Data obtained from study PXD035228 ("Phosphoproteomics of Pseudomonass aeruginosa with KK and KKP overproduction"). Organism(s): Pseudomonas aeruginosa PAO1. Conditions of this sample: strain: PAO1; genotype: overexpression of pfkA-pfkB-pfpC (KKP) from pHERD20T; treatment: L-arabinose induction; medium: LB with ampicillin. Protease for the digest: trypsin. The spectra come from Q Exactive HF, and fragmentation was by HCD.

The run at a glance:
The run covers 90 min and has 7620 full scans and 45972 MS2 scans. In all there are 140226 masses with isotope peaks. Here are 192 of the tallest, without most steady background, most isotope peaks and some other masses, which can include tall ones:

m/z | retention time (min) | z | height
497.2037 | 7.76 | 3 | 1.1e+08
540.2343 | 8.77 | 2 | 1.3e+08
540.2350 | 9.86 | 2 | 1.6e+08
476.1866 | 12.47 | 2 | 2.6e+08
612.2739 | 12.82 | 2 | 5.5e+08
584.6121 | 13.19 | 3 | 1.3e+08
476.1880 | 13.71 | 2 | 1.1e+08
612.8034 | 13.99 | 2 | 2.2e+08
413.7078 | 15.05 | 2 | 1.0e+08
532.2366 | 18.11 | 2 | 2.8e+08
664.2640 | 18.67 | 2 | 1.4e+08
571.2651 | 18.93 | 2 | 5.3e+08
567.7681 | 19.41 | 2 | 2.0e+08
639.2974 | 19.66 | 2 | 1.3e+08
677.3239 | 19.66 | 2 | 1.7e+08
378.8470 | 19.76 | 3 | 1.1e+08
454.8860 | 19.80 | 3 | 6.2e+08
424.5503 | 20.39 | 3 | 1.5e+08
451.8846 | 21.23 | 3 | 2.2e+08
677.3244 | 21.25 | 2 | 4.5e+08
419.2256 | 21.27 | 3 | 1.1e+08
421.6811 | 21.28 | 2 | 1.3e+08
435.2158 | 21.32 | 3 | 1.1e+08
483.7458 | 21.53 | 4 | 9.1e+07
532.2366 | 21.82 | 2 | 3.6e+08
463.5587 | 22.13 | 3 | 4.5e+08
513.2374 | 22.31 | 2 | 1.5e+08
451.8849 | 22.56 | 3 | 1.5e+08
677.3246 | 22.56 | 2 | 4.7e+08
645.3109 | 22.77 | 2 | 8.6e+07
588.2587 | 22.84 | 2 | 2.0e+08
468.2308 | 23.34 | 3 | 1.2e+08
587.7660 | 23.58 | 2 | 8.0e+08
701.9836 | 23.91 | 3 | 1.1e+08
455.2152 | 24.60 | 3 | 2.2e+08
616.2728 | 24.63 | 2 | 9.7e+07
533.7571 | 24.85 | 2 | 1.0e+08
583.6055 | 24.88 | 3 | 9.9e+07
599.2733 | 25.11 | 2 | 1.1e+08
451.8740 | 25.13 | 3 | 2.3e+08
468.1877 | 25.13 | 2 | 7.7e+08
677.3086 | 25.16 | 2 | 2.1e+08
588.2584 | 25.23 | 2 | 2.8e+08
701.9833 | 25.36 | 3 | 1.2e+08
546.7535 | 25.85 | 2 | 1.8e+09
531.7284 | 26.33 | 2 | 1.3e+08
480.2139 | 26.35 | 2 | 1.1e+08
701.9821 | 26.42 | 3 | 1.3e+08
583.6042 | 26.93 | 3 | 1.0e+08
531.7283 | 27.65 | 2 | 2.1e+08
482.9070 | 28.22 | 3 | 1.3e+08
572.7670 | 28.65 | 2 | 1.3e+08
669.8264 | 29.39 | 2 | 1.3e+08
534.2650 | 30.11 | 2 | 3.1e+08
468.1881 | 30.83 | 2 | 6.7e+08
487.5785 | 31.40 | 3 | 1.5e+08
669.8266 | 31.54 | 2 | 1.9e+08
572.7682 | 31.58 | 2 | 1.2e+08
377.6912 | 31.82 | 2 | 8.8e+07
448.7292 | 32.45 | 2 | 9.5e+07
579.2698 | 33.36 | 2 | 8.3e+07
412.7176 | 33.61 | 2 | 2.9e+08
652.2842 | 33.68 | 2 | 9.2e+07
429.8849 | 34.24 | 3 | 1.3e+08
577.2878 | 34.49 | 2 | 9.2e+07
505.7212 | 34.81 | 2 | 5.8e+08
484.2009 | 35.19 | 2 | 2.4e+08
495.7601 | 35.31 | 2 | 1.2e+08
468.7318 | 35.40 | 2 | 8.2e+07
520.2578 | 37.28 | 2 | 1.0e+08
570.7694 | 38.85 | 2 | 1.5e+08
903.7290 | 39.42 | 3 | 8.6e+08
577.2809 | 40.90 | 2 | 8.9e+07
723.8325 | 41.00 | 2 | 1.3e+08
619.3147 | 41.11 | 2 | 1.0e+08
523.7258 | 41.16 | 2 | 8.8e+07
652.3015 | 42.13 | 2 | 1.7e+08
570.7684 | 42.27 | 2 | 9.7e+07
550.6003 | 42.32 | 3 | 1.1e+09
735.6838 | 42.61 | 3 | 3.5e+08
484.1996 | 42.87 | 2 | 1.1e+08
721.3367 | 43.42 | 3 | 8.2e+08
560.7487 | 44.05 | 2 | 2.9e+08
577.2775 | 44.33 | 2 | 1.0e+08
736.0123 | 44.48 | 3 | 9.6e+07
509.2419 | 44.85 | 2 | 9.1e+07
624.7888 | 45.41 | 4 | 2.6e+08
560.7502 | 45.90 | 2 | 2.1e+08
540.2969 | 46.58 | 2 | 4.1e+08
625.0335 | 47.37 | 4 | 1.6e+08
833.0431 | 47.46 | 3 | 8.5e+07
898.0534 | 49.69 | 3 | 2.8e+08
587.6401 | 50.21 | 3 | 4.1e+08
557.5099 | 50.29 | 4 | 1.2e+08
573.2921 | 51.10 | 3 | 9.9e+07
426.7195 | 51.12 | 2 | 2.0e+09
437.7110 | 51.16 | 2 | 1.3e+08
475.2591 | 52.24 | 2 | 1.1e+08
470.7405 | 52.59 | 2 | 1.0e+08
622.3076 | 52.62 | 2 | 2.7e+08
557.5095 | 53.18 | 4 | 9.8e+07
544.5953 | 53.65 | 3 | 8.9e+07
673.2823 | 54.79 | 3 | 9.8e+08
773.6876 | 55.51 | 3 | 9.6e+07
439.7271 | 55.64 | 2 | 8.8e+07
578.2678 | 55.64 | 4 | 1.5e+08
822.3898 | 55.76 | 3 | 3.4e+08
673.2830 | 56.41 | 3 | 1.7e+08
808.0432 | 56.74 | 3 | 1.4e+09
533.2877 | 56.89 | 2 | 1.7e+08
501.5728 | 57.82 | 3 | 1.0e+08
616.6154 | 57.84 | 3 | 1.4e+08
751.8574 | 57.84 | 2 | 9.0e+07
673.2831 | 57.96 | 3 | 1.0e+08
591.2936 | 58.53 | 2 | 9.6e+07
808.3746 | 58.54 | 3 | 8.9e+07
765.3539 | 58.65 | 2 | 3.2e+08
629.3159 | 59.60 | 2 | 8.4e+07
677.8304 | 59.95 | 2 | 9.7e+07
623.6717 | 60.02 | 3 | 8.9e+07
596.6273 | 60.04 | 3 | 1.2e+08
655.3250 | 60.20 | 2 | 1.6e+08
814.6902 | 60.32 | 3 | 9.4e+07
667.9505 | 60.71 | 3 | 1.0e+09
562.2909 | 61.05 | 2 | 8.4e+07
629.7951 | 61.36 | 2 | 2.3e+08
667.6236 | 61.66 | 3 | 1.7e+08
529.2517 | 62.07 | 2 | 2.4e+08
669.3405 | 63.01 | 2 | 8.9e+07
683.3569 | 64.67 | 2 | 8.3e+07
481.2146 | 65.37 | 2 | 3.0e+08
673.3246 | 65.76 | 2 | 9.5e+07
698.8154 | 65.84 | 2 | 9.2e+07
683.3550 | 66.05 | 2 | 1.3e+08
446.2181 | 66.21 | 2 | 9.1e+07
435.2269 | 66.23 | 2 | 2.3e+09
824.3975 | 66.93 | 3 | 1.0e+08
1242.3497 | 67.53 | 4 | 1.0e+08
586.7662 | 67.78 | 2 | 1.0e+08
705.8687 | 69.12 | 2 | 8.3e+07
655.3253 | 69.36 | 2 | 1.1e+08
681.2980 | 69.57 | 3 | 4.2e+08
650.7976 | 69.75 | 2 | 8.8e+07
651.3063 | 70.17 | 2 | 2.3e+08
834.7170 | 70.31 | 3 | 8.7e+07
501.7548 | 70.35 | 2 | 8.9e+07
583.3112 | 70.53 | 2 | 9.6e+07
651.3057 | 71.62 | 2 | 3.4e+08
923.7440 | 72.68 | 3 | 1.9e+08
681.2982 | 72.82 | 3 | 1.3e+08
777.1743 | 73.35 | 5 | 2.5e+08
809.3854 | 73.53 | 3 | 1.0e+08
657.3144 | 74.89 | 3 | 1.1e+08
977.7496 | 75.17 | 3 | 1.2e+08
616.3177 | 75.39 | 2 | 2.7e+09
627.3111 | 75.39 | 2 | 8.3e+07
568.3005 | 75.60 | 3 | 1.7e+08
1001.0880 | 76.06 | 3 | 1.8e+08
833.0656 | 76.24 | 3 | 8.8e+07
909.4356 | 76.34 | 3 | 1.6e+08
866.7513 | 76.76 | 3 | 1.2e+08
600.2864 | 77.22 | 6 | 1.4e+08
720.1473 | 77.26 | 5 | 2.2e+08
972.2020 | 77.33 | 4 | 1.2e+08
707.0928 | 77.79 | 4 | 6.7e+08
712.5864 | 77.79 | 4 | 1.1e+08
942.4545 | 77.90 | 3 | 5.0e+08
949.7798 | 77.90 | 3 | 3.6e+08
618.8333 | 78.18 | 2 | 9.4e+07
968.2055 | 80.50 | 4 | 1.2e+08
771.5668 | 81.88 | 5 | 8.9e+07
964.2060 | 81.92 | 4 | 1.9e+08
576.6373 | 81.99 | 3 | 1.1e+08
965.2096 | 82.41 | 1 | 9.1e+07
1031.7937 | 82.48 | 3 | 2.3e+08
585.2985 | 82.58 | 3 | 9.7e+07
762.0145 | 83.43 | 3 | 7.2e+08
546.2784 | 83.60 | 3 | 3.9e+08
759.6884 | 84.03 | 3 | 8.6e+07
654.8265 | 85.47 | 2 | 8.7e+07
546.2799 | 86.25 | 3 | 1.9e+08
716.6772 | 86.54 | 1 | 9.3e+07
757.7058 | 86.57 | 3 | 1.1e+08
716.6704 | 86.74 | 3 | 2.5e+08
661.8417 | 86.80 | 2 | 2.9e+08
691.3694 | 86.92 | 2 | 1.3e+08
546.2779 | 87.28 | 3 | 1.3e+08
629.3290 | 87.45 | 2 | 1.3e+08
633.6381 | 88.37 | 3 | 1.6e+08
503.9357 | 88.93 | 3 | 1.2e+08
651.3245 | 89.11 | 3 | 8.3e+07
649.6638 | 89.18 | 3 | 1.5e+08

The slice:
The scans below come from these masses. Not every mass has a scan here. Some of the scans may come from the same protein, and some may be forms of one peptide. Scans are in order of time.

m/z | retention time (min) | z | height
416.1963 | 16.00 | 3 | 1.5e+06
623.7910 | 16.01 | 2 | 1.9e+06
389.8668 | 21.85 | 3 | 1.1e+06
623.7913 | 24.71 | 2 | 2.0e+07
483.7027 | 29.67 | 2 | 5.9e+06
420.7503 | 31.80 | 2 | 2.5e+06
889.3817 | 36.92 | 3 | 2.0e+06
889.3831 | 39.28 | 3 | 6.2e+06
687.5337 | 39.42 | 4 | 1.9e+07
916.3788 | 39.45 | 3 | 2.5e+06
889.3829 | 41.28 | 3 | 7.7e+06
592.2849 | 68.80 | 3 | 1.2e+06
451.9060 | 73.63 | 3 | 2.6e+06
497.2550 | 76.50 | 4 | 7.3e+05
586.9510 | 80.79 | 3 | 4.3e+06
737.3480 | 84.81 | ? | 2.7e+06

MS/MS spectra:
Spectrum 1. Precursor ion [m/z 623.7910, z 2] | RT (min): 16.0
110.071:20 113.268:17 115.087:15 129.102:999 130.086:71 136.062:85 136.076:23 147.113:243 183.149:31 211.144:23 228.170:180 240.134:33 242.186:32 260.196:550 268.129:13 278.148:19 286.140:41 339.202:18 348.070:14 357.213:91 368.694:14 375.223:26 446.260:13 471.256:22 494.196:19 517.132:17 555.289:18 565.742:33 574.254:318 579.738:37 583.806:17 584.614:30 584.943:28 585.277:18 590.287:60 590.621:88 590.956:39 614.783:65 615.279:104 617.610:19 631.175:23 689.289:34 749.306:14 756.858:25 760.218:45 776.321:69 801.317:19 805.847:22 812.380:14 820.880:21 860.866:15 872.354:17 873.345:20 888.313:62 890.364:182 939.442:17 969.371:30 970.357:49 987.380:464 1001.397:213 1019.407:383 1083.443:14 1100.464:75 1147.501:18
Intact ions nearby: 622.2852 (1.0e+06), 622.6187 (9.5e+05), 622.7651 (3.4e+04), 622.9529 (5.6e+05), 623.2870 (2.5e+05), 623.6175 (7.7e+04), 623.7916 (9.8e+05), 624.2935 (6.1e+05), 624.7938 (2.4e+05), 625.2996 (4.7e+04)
Annotated peaks: y1-H2O 129.102, y2 260.196, b8 987.380, y8 1019.407, y9 2+ 574.254, y1 147.113, y8-H2O 1001.397, y7 890.364, b2 228.170, precursor-NH3 2+ 615.279, b3 357.213, b9 1100.464, y1-NH3 130.086, y6 776.321, precursor-H2O 2+ 614.783, b8-NH3 970.357, y5 689.289, y9-NH3 2+ 565.742, y2-H2O 242.186, b8-H2O 969.371, y3 375.223, Y immonium 136.076, b2-NH3 211.144, b4 471.256, y7-NH3 873.345, b6 801.317, b8 2+ 494.196, y9 1147.501, b3-H2O 339.202, b7 872.354, SY(+79.97)AD internal 517.132, b9-NH3 1083.443, y4 446.260
Top candidate: VKENSY(+79.97)ADIK
Chance of being right: 99%
Protein: Outer membrane porin F (oprF, P13794)

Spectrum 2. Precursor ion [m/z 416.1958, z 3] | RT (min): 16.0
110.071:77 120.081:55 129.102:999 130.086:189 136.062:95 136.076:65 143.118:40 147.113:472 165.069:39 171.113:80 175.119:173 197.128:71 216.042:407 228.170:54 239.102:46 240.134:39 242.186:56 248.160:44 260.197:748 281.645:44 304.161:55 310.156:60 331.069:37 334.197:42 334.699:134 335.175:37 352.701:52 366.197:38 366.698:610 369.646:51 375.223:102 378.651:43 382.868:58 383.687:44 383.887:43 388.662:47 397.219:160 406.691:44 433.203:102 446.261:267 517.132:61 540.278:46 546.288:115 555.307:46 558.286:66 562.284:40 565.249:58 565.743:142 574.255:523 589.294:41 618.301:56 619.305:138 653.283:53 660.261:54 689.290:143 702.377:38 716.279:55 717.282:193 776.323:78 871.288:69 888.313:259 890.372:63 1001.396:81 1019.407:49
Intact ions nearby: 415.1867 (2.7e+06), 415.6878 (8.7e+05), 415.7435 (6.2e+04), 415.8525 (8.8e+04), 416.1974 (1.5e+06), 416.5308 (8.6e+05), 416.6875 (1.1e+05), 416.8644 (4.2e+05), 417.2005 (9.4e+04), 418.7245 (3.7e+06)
Same neutral mass as scan 1, in a different charge state and at about the same time. Shared peaks include scan 1's y2, y3, y4, y5, y6, y7, y8 and y9 2+.
Annotated peaks: y1-H2O 129.102, y2 260.197, y9 2+ 574.255, y1 147.113, Y(ph) immonium 216.042, y4 446.261, y1-NH3 130.086, y5 689.290, y9-NH3 2+ 565.743, y3 375.223, y8-H2O 1001.396, y6 776.323, b5 558.286, Y immonium 136.076, y7 890.372, SY(+79.97)AD internal 517.132, y9-H2O 2+ 565.249, y2-H2O 242.186, b2 228.170, y8 1019.407, y6 2+ 388.662, b5-H2O 540.278
Top candidate: VKENSY(+79.97)ADIK
Chance of being right: 99%
Protein: Outer membrane porin F (oprF, P13794)

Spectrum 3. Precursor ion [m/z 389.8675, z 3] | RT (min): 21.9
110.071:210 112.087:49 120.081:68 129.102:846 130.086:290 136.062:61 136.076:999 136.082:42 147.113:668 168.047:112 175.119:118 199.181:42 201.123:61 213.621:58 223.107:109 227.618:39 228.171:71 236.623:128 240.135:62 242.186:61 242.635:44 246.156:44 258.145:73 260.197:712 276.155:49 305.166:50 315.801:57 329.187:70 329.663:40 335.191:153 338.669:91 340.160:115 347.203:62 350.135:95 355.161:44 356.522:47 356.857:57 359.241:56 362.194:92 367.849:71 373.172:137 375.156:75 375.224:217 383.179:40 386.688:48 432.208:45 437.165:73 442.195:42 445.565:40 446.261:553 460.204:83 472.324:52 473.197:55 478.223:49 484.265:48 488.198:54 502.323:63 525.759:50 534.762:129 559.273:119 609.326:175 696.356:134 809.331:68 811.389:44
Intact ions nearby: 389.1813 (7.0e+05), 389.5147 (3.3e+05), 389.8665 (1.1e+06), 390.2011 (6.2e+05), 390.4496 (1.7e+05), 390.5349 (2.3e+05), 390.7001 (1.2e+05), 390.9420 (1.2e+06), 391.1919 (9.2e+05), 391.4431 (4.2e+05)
Against scan 2, this peptide measures about 78.98 Da lighter. Recurring here: scan 2's b2, y1, y2, y3 and y4. Shifted by that mass, divided by the ion's charge: that scan's y7 to 811.389, y9 2+ to 534.762.
Annotated peaks: Y immonium 136.076, y1-H2O 129.102, y2 260.197, y1 147.113, y4 446.261, y1-NH3 130.086, y3 375.224, y5 609.326, KEN(+0.98) internal 373.172, y6 696.356, y9 2+ 534.762, b4 2+ 236.623, b5 559.273, YAD internal 350.135, KEN(+0.98)S internal 460.204, N(+0.98)SYA internal 437.165, KE internal 258.145, b2 228.171, KE-H2O internal 240.135, y2-H2O 242.186, y5 2+ 305.166, y9-H2O 2+ 525.759, KEN(+0.98)-H2O internal 355.161, y7 811.389, b4-H2O 2+ 227.618
Top candidate: VKEN(+0.98)SYADIK
Chance of being right: 98%
Protein: Outer membrane porin F (oprF, P13794)

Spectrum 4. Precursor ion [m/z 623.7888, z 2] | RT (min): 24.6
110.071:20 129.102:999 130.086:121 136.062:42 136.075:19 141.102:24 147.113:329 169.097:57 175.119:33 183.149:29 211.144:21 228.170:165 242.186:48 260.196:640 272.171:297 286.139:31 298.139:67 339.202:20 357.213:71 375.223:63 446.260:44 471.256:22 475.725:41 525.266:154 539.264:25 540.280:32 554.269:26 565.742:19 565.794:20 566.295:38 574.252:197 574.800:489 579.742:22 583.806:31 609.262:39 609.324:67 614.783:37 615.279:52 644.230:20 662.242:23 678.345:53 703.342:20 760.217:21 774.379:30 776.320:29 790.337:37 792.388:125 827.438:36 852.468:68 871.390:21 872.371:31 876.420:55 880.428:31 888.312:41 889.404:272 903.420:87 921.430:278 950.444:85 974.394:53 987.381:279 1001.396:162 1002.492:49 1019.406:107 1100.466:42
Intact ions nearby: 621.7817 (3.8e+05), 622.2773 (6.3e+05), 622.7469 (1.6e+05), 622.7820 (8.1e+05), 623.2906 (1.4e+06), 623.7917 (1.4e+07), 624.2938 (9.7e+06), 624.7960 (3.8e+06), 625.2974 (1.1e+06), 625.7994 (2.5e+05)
The same neutral mass as scan 2, in a different charge state, but 9 min later. A modification may sit on another residue here, which would move the fragments between the two sites. The peaks in common include that scan's b2, y1, y2, y3, y4, y6, y8 and y9 2+.
Annotated peaks: y1-H2O 129.102, y2 260.196, precursor-H3PO4 2+ 574.800, y1 147.113, b8 987.381, y8-H3PO4 921.430, b8-H3PO4 889.404, y9 2+ 574.252, b2 228.170, y8-H2O 1001.396, y9-H3PO4 2+ 525.266, y7-H3PO4 792.388, y1-NH3 130.086, y8 1019.406, b3 357.213, y5 609.324, y3 375.223, y6-H3PO4 678.345, precursor-NH3 2+ 615.279, b9-H3PO4 1002.492, y2-H2O 242.186, y4 446.260, b9 1100.466, precursor-H2O 2+ 614.783, b5-H3PO4 540.280, b7-H3PO4 774.379, y6 776.320, b4 471.256, b2-NH3 211.144, b6-H3PO4 703.342, b3-H2O 339.202, Y immonium 136.075, y9-NH3 2+ 565.742
Top candidate: VKENS(+79.97)YADIK
Chance of being right: 99%
Protein: Outer membrane porin F (oprF, P13794)

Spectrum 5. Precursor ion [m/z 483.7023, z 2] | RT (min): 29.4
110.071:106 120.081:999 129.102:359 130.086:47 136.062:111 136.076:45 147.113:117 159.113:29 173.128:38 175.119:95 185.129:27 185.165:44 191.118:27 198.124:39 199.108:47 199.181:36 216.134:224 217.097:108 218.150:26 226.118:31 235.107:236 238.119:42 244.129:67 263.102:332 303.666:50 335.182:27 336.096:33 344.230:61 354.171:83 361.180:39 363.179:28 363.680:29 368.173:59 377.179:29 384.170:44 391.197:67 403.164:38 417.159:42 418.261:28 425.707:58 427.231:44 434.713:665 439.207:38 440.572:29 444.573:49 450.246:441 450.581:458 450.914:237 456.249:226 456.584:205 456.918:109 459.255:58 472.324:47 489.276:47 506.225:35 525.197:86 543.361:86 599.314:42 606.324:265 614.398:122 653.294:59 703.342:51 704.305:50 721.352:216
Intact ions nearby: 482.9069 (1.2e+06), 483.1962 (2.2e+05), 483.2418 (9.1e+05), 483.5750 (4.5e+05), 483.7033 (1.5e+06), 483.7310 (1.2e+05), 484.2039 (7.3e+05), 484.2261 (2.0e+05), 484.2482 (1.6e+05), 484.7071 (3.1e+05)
Annotated peaks: F immonium 120.081, precursor-H3PO4 2+ 434.713, y1-H2O 129.102, b2 263.102, y5-H3PO4 606.324, a2 235.107, y2-H3PO4 216.134, y6-H3PO4 721.352, y1 147.113, b4 525.197, FDK internal 391.197, DK internal 244.129, y3-H3PO4 344.230, b5 653.294, y4-H3PO4 459.255, y5-H3PO4 2+ 303.666, y5 704.305, y1-NH3 130.086, y6-H3PO4 2+ 361.180, DFDK internal 506.225
Top candidate: FDFDKS(+79.97)K
Chance of being right: 99%
Protein: Outer membrane porin F (oprF, P13794)

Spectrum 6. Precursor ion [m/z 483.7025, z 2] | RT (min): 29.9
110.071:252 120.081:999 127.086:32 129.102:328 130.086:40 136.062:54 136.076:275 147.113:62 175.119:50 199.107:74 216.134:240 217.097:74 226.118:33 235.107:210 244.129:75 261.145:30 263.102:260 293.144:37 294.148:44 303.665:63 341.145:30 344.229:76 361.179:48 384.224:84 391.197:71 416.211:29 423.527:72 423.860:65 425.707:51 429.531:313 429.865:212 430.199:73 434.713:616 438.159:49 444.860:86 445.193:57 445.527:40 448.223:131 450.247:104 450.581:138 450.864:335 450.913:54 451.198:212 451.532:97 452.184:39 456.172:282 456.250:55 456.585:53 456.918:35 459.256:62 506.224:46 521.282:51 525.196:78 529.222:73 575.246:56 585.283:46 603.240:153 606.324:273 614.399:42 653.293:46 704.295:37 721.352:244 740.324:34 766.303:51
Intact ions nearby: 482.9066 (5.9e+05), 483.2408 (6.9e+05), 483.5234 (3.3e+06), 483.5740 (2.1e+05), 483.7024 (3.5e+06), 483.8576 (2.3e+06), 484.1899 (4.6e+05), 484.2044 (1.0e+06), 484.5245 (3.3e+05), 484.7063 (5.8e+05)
The same precursor as scan 5. Recurring here: scan 5's b2, b4, b5, y1 and y5.
Annotated peaks: F immonium 120.081, precursor-H3PO4 2+ 434.713, y1-H2O 129.102, y5-H3PO4 606.324, b2 263.102, y6-H3PO4 721.352, y2-H3PO4 216.134, a2 235.107, b4 525.196, y3-H3PO4 344.229, DK internal 244.129, FDK internal 391.197, y5-H3PO4 2+ 303.665, y4-H3PO4 459.256, y1 147.113, y6-H3PO4 2+ 361.179, b5 653.293, DFDK internal 506.224, y1-NH3 130.086, y5 704.295
Top candidate: FDFDKS(+79.97)K
Chance of being right: 99%
Protein: Outer membrane porin F (oprF, P13794)

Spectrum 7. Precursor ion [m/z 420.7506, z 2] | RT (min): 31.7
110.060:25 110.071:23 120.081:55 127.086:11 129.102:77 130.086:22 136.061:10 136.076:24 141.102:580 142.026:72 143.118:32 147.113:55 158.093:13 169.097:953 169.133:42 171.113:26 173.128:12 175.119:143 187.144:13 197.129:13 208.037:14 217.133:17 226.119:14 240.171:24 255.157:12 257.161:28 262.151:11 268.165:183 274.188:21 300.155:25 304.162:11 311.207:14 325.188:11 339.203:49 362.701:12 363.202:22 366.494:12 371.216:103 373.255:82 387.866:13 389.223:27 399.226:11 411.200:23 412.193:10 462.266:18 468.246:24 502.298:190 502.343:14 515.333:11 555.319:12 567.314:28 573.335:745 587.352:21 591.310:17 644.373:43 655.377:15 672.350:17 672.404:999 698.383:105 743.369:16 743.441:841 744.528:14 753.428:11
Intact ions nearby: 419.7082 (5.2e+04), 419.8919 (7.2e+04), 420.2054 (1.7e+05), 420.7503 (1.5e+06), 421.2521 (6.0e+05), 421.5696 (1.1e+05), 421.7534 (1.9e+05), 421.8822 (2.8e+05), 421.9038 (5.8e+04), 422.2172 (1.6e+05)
Annotated peaks: y6 672.404, b2 169.097, y7 743.441, y5 573.335, a2 141.102, y4 502.298, b3 268.165, y1 175.119, y3 373.255, b4 339.203, AV-CO internal 143.118, b6 567.314, y2-NH3 257.161, AV internal 171.113, VAE internal 300.155, b5 468.246, a3 240.171, y2 274.188, y6-NH3 655.377, a4 311.207, y1-NH3 158.093, y5-H2O 555.319, VAEV internal 399.226
Top candidate: PAVAEVVR
Chance of being right: 99%
Protein: Outer membrane porin F (oprF, P13794)

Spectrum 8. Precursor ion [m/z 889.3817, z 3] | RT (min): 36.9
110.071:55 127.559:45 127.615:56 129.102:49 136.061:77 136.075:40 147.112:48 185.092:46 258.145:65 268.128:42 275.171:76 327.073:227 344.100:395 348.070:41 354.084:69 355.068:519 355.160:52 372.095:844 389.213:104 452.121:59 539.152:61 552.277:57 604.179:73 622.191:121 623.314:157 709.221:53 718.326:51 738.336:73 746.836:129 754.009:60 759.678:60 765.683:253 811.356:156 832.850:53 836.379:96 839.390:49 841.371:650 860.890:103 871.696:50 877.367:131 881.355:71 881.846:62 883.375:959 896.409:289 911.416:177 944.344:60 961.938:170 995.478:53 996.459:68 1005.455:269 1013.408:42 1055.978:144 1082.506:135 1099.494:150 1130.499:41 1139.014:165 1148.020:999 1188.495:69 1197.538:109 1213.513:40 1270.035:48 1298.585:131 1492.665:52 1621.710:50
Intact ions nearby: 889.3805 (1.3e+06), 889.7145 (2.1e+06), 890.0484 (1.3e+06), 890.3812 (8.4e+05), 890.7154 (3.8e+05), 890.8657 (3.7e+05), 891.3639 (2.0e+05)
Annotated peaks: y22 2+ 1148.020, precursor-H2O 3+ 883.375, b2 372.095, b2-NH3 355.068, a2 344.100, y8 896.409, y19 2+ 1005.455, y22 3+ 765.683, y17 2+ 911.416, y18 2+ 961.938, y22-H2O 2+ 1139.014, y5 623.314, y15 2+ 811.356, y21 2+ 1099.494, y20 2+ 1055.978, y10 1082.506, y12 1298.585, y14 2+ 746.836, y11 1197.538, y3 389.213, y16 2+ 860.890, y2 275.171, y6 738.336, b2-H2O 354.084, y2-NH3 258.145, b4-NH3 539.152, b3-NH3 452.121, y4 552.277, H immonium 110.071, y9 995.478, y14 1492.665, y13 2+ 718.326, y15 1621.710, y7 839.390, y1-H2O 129.102, y1 147.112, PS internal 185.092, b19-H2O 2+ 1013.408, y4-NH3 2+ 268.128, Y immonium 136.075
Top candidate: QY(+79.97)PSTSTTVEGHTDSVGTDAYNQK
Chance of being right: 99%
Protein: Outer membrane porin F (oprF, P13794)

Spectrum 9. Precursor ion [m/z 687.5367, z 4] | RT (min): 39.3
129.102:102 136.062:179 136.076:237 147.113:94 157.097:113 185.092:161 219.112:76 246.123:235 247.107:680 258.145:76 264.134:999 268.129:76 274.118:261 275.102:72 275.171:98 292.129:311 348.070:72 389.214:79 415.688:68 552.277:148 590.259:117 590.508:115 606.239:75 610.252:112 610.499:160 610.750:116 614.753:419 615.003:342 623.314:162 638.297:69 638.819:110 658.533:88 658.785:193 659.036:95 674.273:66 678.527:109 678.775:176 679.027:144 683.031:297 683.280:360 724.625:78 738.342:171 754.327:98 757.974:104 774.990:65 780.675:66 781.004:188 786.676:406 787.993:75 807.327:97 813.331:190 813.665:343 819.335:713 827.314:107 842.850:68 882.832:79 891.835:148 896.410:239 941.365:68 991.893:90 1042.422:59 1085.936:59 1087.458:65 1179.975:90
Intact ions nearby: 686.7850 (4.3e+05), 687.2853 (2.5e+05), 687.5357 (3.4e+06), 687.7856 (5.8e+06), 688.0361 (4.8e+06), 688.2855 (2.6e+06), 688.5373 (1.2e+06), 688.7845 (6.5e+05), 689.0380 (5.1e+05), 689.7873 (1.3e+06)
Annotated peaks: nothing assigned
Top candidate: not identified

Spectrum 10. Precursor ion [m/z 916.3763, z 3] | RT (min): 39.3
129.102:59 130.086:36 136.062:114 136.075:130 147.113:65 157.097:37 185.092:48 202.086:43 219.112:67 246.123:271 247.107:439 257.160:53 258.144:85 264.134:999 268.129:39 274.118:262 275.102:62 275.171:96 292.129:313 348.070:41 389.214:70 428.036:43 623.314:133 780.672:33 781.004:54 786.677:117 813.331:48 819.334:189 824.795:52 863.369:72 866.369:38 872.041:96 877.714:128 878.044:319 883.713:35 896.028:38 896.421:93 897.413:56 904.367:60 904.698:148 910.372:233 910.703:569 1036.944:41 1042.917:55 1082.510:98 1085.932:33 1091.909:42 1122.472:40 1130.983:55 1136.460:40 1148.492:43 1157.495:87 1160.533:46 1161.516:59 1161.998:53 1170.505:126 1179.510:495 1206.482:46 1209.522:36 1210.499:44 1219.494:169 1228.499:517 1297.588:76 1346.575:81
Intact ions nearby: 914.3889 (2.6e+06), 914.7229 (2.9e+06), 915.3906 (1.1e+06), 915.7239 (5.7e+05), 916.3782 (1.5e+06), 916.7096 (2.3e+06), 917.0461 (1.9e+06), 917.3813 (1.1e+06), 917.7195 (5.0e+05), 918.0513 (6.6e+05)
Annotated peaks: a2 264.134, b2 292.129, b2-H2O 274.118, y5 623.314, Y immonium 136.075, y10 1082.510, y2 275.171, y2-NH3 258.144, y3 389.214, y1 147.113, b2-NH3 275.102, y1-H2O 129.102, y2-H2O 257.160, PS internal 185.092, y4-NH3 2+ 268.129, VG internal 157.097, y1-NH3 130.086
Top candidate: QYPST(+79.97)STTVEGHT(+79.97)DSVGTDAYNQK as its M+1 isotope
Chance of being right: 10%
Next best: QYPSTS(+79.97)TTVEGHT(+79.97)DSVGTDAYNQK as its M+1 isotope - 5%; QYPS(+79.97)TSTTVEGHT(+79.97)DSVGTDAYNQK as its M+1 isotope - 5%; QYPST(+79.97)STTVEGHTDS(+79.97)VGTDAYNQK as its M+1 isotope - 5%; anything else - 75%
Protein: Outer membrane porin F (oprF, P13794), if the peptide is right

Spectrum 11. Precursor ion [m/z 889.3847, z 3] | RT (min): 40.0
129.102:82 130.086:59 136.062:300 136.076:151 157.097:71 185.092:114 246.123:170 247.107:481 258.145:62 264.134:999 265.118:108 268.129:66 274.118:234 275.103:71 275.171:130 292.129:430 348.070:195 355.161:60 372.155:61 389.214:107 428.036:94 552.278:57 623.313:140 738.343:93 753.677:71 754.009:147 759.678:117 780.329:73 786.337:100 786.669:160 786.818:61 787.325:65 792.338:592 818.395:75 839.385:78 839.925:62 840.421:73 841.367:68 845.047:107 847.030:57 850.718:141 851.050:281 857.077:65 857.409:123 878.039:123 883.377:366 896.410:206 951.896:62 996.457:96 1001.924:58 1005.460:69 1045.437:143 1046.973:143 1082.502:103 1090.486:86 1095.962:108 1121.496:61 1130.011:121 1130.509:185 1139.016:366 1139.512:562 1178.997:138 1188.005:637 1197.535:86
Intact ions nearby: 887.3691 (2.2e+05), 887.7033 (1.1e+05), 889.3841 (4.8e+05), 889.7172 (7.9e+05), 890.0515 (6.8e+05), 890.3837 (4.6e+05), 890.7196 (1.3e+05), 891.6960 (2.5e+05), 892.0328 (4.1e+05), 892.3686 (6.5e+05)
The same precursor as scan 8, but 3 min later. A modification may sit on another residue here, which would move the fragments between the two sites. The peaks in common include scan 8's y3, y4, y5, y6, y7, y8, y10 and y11.
Annotated peaks: a2 264.134, y22 2+ 1188.005, y22 3+ 792.338, y22-H3PO4 2+ M+1 1139.512, b2 292.129, precursor-H2O 3+ 883.377, y22-H3PO4 2+ 1139.016, b2-H2O 274.118, y8 896.410, Y immonium 136.076, y19 2+ 1045.437, y20-H3PO4 2+ 1046.973, y5 623.313, y22-H2O 2+ 1178.997, y2 275.171, PS internal 185.092, y20 2+ 1095.962, y3 389.214, y10 1082.502, y19-H3PO4 2+ 996.457, y6 738.343, y11 1197.535, y1-H2O 129.102, y7 839.385, VG internal 157.097, b2-NH3 275.103, y4-NH3 2+ 268.129, y14 2+ M+1 787.325, y2-NH3 258.145, b3-NH3 372.155, y14 2+ 786.818, y1-NH3 130.086, y18 2+ 1001.924, y4 552.278
Top candidate: QYPSTSTTVEGHT(+79.97)DSVGTDAYNQK
Chance of being right: 90%
Next best: QYPSTSTTVEGHTDS(+79.97)VGTDAYNQK - 5%
Protein: Outer membrane porin F (oprF, P13794)

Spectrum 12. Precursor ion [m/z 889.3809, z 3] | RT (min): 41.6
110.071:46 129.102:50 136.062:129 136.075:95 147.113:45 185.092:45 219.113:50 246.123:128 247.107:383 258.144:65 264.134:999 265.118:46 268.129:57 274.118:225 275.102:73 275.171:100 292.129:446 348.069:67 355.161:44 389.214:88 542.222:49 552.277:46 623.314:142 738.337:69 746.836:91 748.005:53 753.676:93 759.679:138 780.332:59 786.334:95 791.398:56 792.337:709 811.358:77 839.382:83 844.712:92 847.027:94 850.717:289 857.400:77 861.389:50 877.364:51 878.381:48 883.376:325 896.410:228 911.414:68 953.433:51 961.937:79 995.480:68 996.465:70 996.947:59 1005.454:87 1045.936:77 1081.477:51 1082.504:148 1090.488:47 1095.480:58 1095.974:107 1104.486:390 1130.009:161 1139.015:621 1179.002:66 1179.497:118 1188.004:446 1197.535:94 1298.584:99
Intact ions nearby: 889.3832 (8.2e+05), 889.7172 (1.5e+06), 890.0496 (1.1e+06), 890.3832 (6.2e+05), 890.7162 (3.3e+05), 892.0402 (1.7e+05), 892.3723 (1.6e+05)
The same precursor as scan 8, but 5 min later. A modification may sit on another residue here, which would move the fragments between the two sites. Recurring here: that scan's y10, y11, y12, y14 2+, y15 2+, y17 2+, y18 2+ and y19 2+.
Annotated peaks: a2 264.134, y22 3+ 792.337, y22-H3PO4 2+ 1139.015, b2 292.129, y22 2+ 1188.004, precursor-H2O 3+ 883.376, y8 896.410, b2-H2O 274.118, y10 1082.504, y5 623.314, y22-NH3 2+ 1179.497, y2 275.171, y12 1298.584, Y immonium 136.075, y11 1197.535, y14 2+ 746.836, y3 389.214, y19 2+ 1005.454, y7 839.382, y18 2+ 961.937, y15 2+ 811.358, b2-NH3 275.102, y6 738.337, y17 2+ 911.414, y9 995.480, y22-H2O 2+ 1179.002, y2-NH3 258.144, y19-NH3 2+ 996.947, y4-NH3 2+ 268.129, y18-NH3 2+ 953.433, y1-H2O 129.102, y4 552.277, H immonium 110.071, PS internal 185.092, y1 147.113
Top candidate: QYPST(+79.97)STTVEGHTDSVGTDAYNQK
Chance of being right: 65%
Next best: QYPSTS(+79.97)TTVEGHTDSVGTDAYNQK - 15%; QYPS(+79.97)TSTTVEGHTDSVGTDAYNQK - 15%
Protein: Outer membrane porin F (oprF, P13794)

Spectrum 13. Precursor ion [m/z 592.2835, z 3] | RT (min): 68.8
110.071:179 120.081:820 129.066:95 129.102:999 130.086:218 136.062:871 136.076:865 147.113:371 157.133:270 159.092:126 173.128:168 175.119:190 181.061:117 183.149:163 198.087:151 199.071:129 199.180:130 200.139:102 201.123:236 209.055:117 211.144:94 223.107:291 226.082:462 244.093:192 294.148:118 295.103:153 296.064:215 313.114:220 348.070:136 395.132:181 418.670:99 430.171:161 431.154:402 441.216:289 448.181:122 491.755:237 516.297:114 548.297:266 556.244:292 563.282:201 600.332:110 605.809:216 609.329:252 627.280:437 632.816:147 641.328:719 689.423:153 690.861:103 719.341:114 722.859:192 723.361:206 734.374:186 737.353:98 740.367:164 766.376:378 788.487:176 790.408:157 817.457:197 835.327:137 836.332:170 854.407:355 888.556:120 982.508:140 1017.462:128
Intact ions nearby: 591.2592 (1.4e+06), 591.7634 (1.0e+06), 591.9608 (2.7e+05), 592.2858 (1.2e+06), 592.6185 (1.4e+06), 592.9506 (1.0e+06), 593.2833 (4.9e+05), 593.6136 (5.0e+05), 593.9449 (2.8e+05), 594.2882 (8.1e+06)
Annotated peaks: y1-H2O 129.102, Y immonium 136.076, F immonium 120.081, y11 2+ 641.328, b2-H2O 226.082, y5 627.280, y13 2+ 766.376, y1 147.113, y7 854.407, y4 556.244, y3 441.216, y9 2+ 548.297, y11-CH4SO 2+ 609.329, y8 2+ 491.755, b3-H2O 313.114, y1-NH3 130.086, y10 2+ 605.809, y12 2+ M+1 723.361, y5-CH4SO 563.282, b2 244.093, y12 2+ 722.859, y13-CH4SO 2+ 734.374, y6 740.367, y7-CH4SO 790.408, y11-NH3 2+ 632.816, y8 982.508, b9-H2O 1017.462, y2 294.148, y9-CH4SO 2+ 516.297, y12-CH4SO 2+ 690.861
Top candidate: ENSYADIKNLADFM(+15.99)K
Chance of being right: 99%
Protein: Outer membrane porin F (oprF, P13794)

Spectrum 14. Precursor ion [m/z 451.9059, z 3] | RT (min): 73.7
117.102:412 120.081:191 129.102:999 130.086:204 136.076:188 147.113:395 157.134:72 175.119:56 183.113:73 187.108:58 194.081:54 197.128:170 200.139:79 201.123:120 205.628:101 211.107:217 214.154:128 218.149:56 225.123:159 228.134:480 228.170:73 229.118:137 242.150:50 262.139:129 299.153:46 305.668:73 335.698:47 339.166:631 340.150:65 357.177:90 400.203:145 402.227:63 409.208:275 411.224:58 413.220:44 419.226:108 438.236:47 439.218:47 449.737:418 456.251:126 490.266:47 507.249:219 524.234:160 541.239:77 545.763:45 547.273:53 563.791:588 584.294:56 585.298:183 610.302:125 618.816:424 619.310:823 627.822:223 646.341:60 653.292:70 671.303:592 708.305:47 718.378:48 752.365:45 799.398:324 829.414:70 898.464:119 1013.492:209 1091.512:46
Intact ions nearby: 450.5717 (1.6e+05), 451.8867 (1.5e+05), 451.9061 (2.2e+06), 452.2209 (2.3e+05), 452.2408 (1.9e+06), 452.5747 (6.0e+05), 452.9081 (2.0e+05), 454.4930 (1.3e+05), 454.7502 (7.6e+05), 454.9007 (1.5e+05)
Annotated peaks: y1-H2O 129.102, y10-NH3 2+ 619.310, y5 671.303, y9 2+ 563.791, b2 228.134, y10-H2O 2+ 618.816, y7 2+ 449.737, y1 147.113, y6 799.398, y3 409.208, y10 2+ 627.822, y8 2+ 507.249, b2-NH3 211.107, y8 1013.492, y1-NH3 130.086, F immonium 120.081, y4 524.234, y6 2+ 400.203, LD internal 229.118, y2 262.139, QL-CO internal 214.154, LD-CO internal 201.123, y7 898.464, QLD internal 357.177, a2 200.139, VK internal 228.170, y5-H2O 653.292, QL internal 242.150, b4-NH3 439.218, DVKF internal 490.266, b4-H2O 438.236
Top candidate: VQLDVKFDFDK
Chance of being right: 99%
Protein: Outer membrane porin F (oprF, P13794)

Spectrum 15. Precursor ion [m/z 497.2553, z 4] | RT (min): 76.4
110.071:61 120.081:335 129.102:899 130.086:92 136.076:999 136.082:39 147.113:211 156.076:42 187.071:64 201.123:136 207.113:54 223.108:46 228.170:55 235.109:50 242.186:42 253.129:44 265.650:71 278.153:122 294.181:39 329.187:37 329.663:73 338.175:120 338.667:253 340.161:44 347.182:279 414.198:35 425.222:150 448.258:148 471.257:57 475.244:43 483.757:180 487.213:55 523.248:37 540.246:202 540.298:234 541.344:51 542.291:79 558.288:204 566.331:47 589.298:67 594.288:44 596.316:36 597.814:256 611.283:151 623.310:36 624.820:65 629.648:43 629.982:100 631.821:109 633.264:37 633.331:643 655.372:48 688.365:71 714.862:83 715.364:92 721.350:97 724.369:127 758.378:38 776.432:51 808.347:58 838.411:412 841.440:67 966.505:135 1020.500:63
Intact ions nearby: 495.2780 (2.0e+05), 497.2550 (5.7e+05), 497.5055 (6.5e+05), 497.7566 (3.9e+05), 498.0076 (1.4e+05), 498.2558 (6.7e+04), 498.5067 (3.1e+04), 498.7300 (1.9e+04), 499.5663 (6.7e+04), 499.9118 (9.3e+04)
Compared with scan 1, the neutral mass is about 739.42 Da heavier. Shared peaks include scan 1's b2, b4 and y1.
Annotated peaks: Y immonium 136.076, y1-H2O 129.102, y11 2+ 633.331, y7 838.411, F immonium 120.081, y10 2+ 597.814, y9 2+ 540.298, y1 147.113, b5 558.288, y4 540.246, y8 2+ 483.757, y5 611.283, y3 425.222, y8 966.505, y6 724.369, y2 278.153, b11 2+ 631.821, b6 721.350, y1-NH3 130.086, b13-NH3 2+ 715.364, y12 2+ 714.862, b12 2+ 688.365, y10-NH3 2+ 589.298, y11-NH3 2+ 624.820, AD internal 187.071, b9 1020.500, b4 471.257, b2 228.170, YA-CO internal 207.113, YA internal 235.109, y16 3+ 629.648, y8-NH3 2+ 475.244, IK internal 242.186, y13 2+ 758.378, b11-NH3 2+ 623.310, NLAD internal 414.198
Top candidate: VKENSYADIKNLADFMK
Chance of being right: 99%
Protein: Outer membrane porin F (oprF, P13794)

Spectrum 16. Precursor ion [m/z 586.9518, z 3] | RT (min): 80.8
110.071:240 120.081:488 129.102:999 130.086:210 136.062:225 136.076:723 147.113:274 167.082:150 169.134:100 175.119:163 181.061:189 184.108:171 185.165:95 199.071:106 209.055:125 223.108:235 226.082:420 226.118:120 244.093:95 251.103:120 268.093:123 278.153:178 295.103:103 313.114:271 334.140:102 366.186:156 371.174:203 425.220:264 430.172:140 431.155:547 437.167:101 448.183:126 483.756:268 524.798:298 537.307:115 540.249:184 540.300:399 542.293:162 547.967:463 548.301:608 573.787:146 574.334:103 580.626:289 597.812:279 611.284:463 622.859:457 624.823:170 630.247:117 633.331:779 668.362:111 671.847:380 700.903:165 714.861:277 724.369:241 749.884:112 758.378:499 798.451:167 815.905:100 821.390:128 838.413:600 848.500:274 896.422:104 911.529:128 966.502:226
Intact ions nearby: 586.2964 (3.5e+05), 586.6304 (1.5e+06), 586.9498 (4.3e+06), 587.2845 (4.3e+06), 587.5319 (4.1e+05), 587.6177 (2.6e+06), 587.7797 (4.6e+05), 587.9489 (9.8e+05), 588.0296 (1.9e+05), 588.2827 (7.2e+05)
Compared with scan 13, this peptide measures about 16.00 Da lighter. The peaks in common include that scan's b2 and y1. Shifted by that mass: scan 13's y2 to 278.153, y3 to 425.220, y4 to 540.249, y5 to 611.284, y6 to 724.369.
Annotated peaks: y1-H2O 129.102, y11 2+ 633.331, Y immonium 136.076, y7 838.413, y13 2+ 758.378, F immonium 120.081, y5 611.284, b2-H2O 226.082, y9 2+ 540.300, y10 2+ 597.812, y12 2+ 714.861, y1 147.113, b3-H2O 313.114, y8 2+ 483.756, y3 425.220, y6 724.369, SY-CO internal 223.108, y8 966.502, y1-NH3 130.086, y4 540.249, y2 278.153, y11-NH3 2+ 624.823, y7-NH3 821.390, SY internal 251.103, ADF internal 334.140, SYAD internal 437.167, b2 244.093
Top candidate: ENSYADIKNLADFMK
Chance of being right: 99%
Protein: Outer membrane porin F (oprF, P13794)

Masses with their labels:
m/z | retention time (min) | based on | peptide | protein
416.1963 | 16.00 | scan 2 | VKENSY(+79.97)ADIK | oprF
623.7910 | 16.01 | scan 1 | VKENSY(+79.97)ADIK | oprF
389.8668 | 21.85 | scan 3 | VKEN(+0.98)SYADIK | oprF
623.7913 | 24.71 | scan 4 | VKENS(+79.97)YADIK | oprF
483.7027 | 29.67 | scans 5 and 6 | FDFDKS(+79.97)K | oprF
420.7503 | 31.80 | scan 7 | PAVAEVVR | oprF
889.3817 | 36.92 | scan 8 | QY(+79.97)PSTSTTVEGHTDSVGTDAYNQK | oprF
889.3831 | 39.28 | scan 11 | QYPSTSTTVEGHT(+79.97)DSVGTDAYNQK (site uncertain) | oprF
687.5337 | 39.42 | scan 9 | no label | -
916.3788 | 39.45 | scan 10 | QYPST(+79.97)STTVEGHT(+79.97)DSVGTDAYNQK as its M+1 isotope (only a guess) | oprF, if the peptide is right
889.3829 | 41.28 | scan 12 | QYPST(+79.97)STTVEGHTDSVGTDAYNQK (site uncertain) | oprF
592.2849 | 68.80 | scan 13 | ENSYADIKNLADFM(+15.99)K | oprF
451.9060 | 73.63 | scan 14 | VQLDVKFDFDK | oprF
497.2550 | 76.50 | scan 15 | VKENSYADIKNLADFMK | oprF
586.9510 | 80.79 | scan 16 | ENSYADIKNLADFMK | oprF
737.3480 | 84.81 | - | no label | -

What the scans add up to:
- Scans 1, 2, 3, 4, 5, 6, 7, 8, 11, 12, 13, 14, 15 and 16: 7 peptides of Outer membrane porin F (oprF, P13794). These scans cover residues 230-291 of its 350 residues. Scan 10 may belong here too.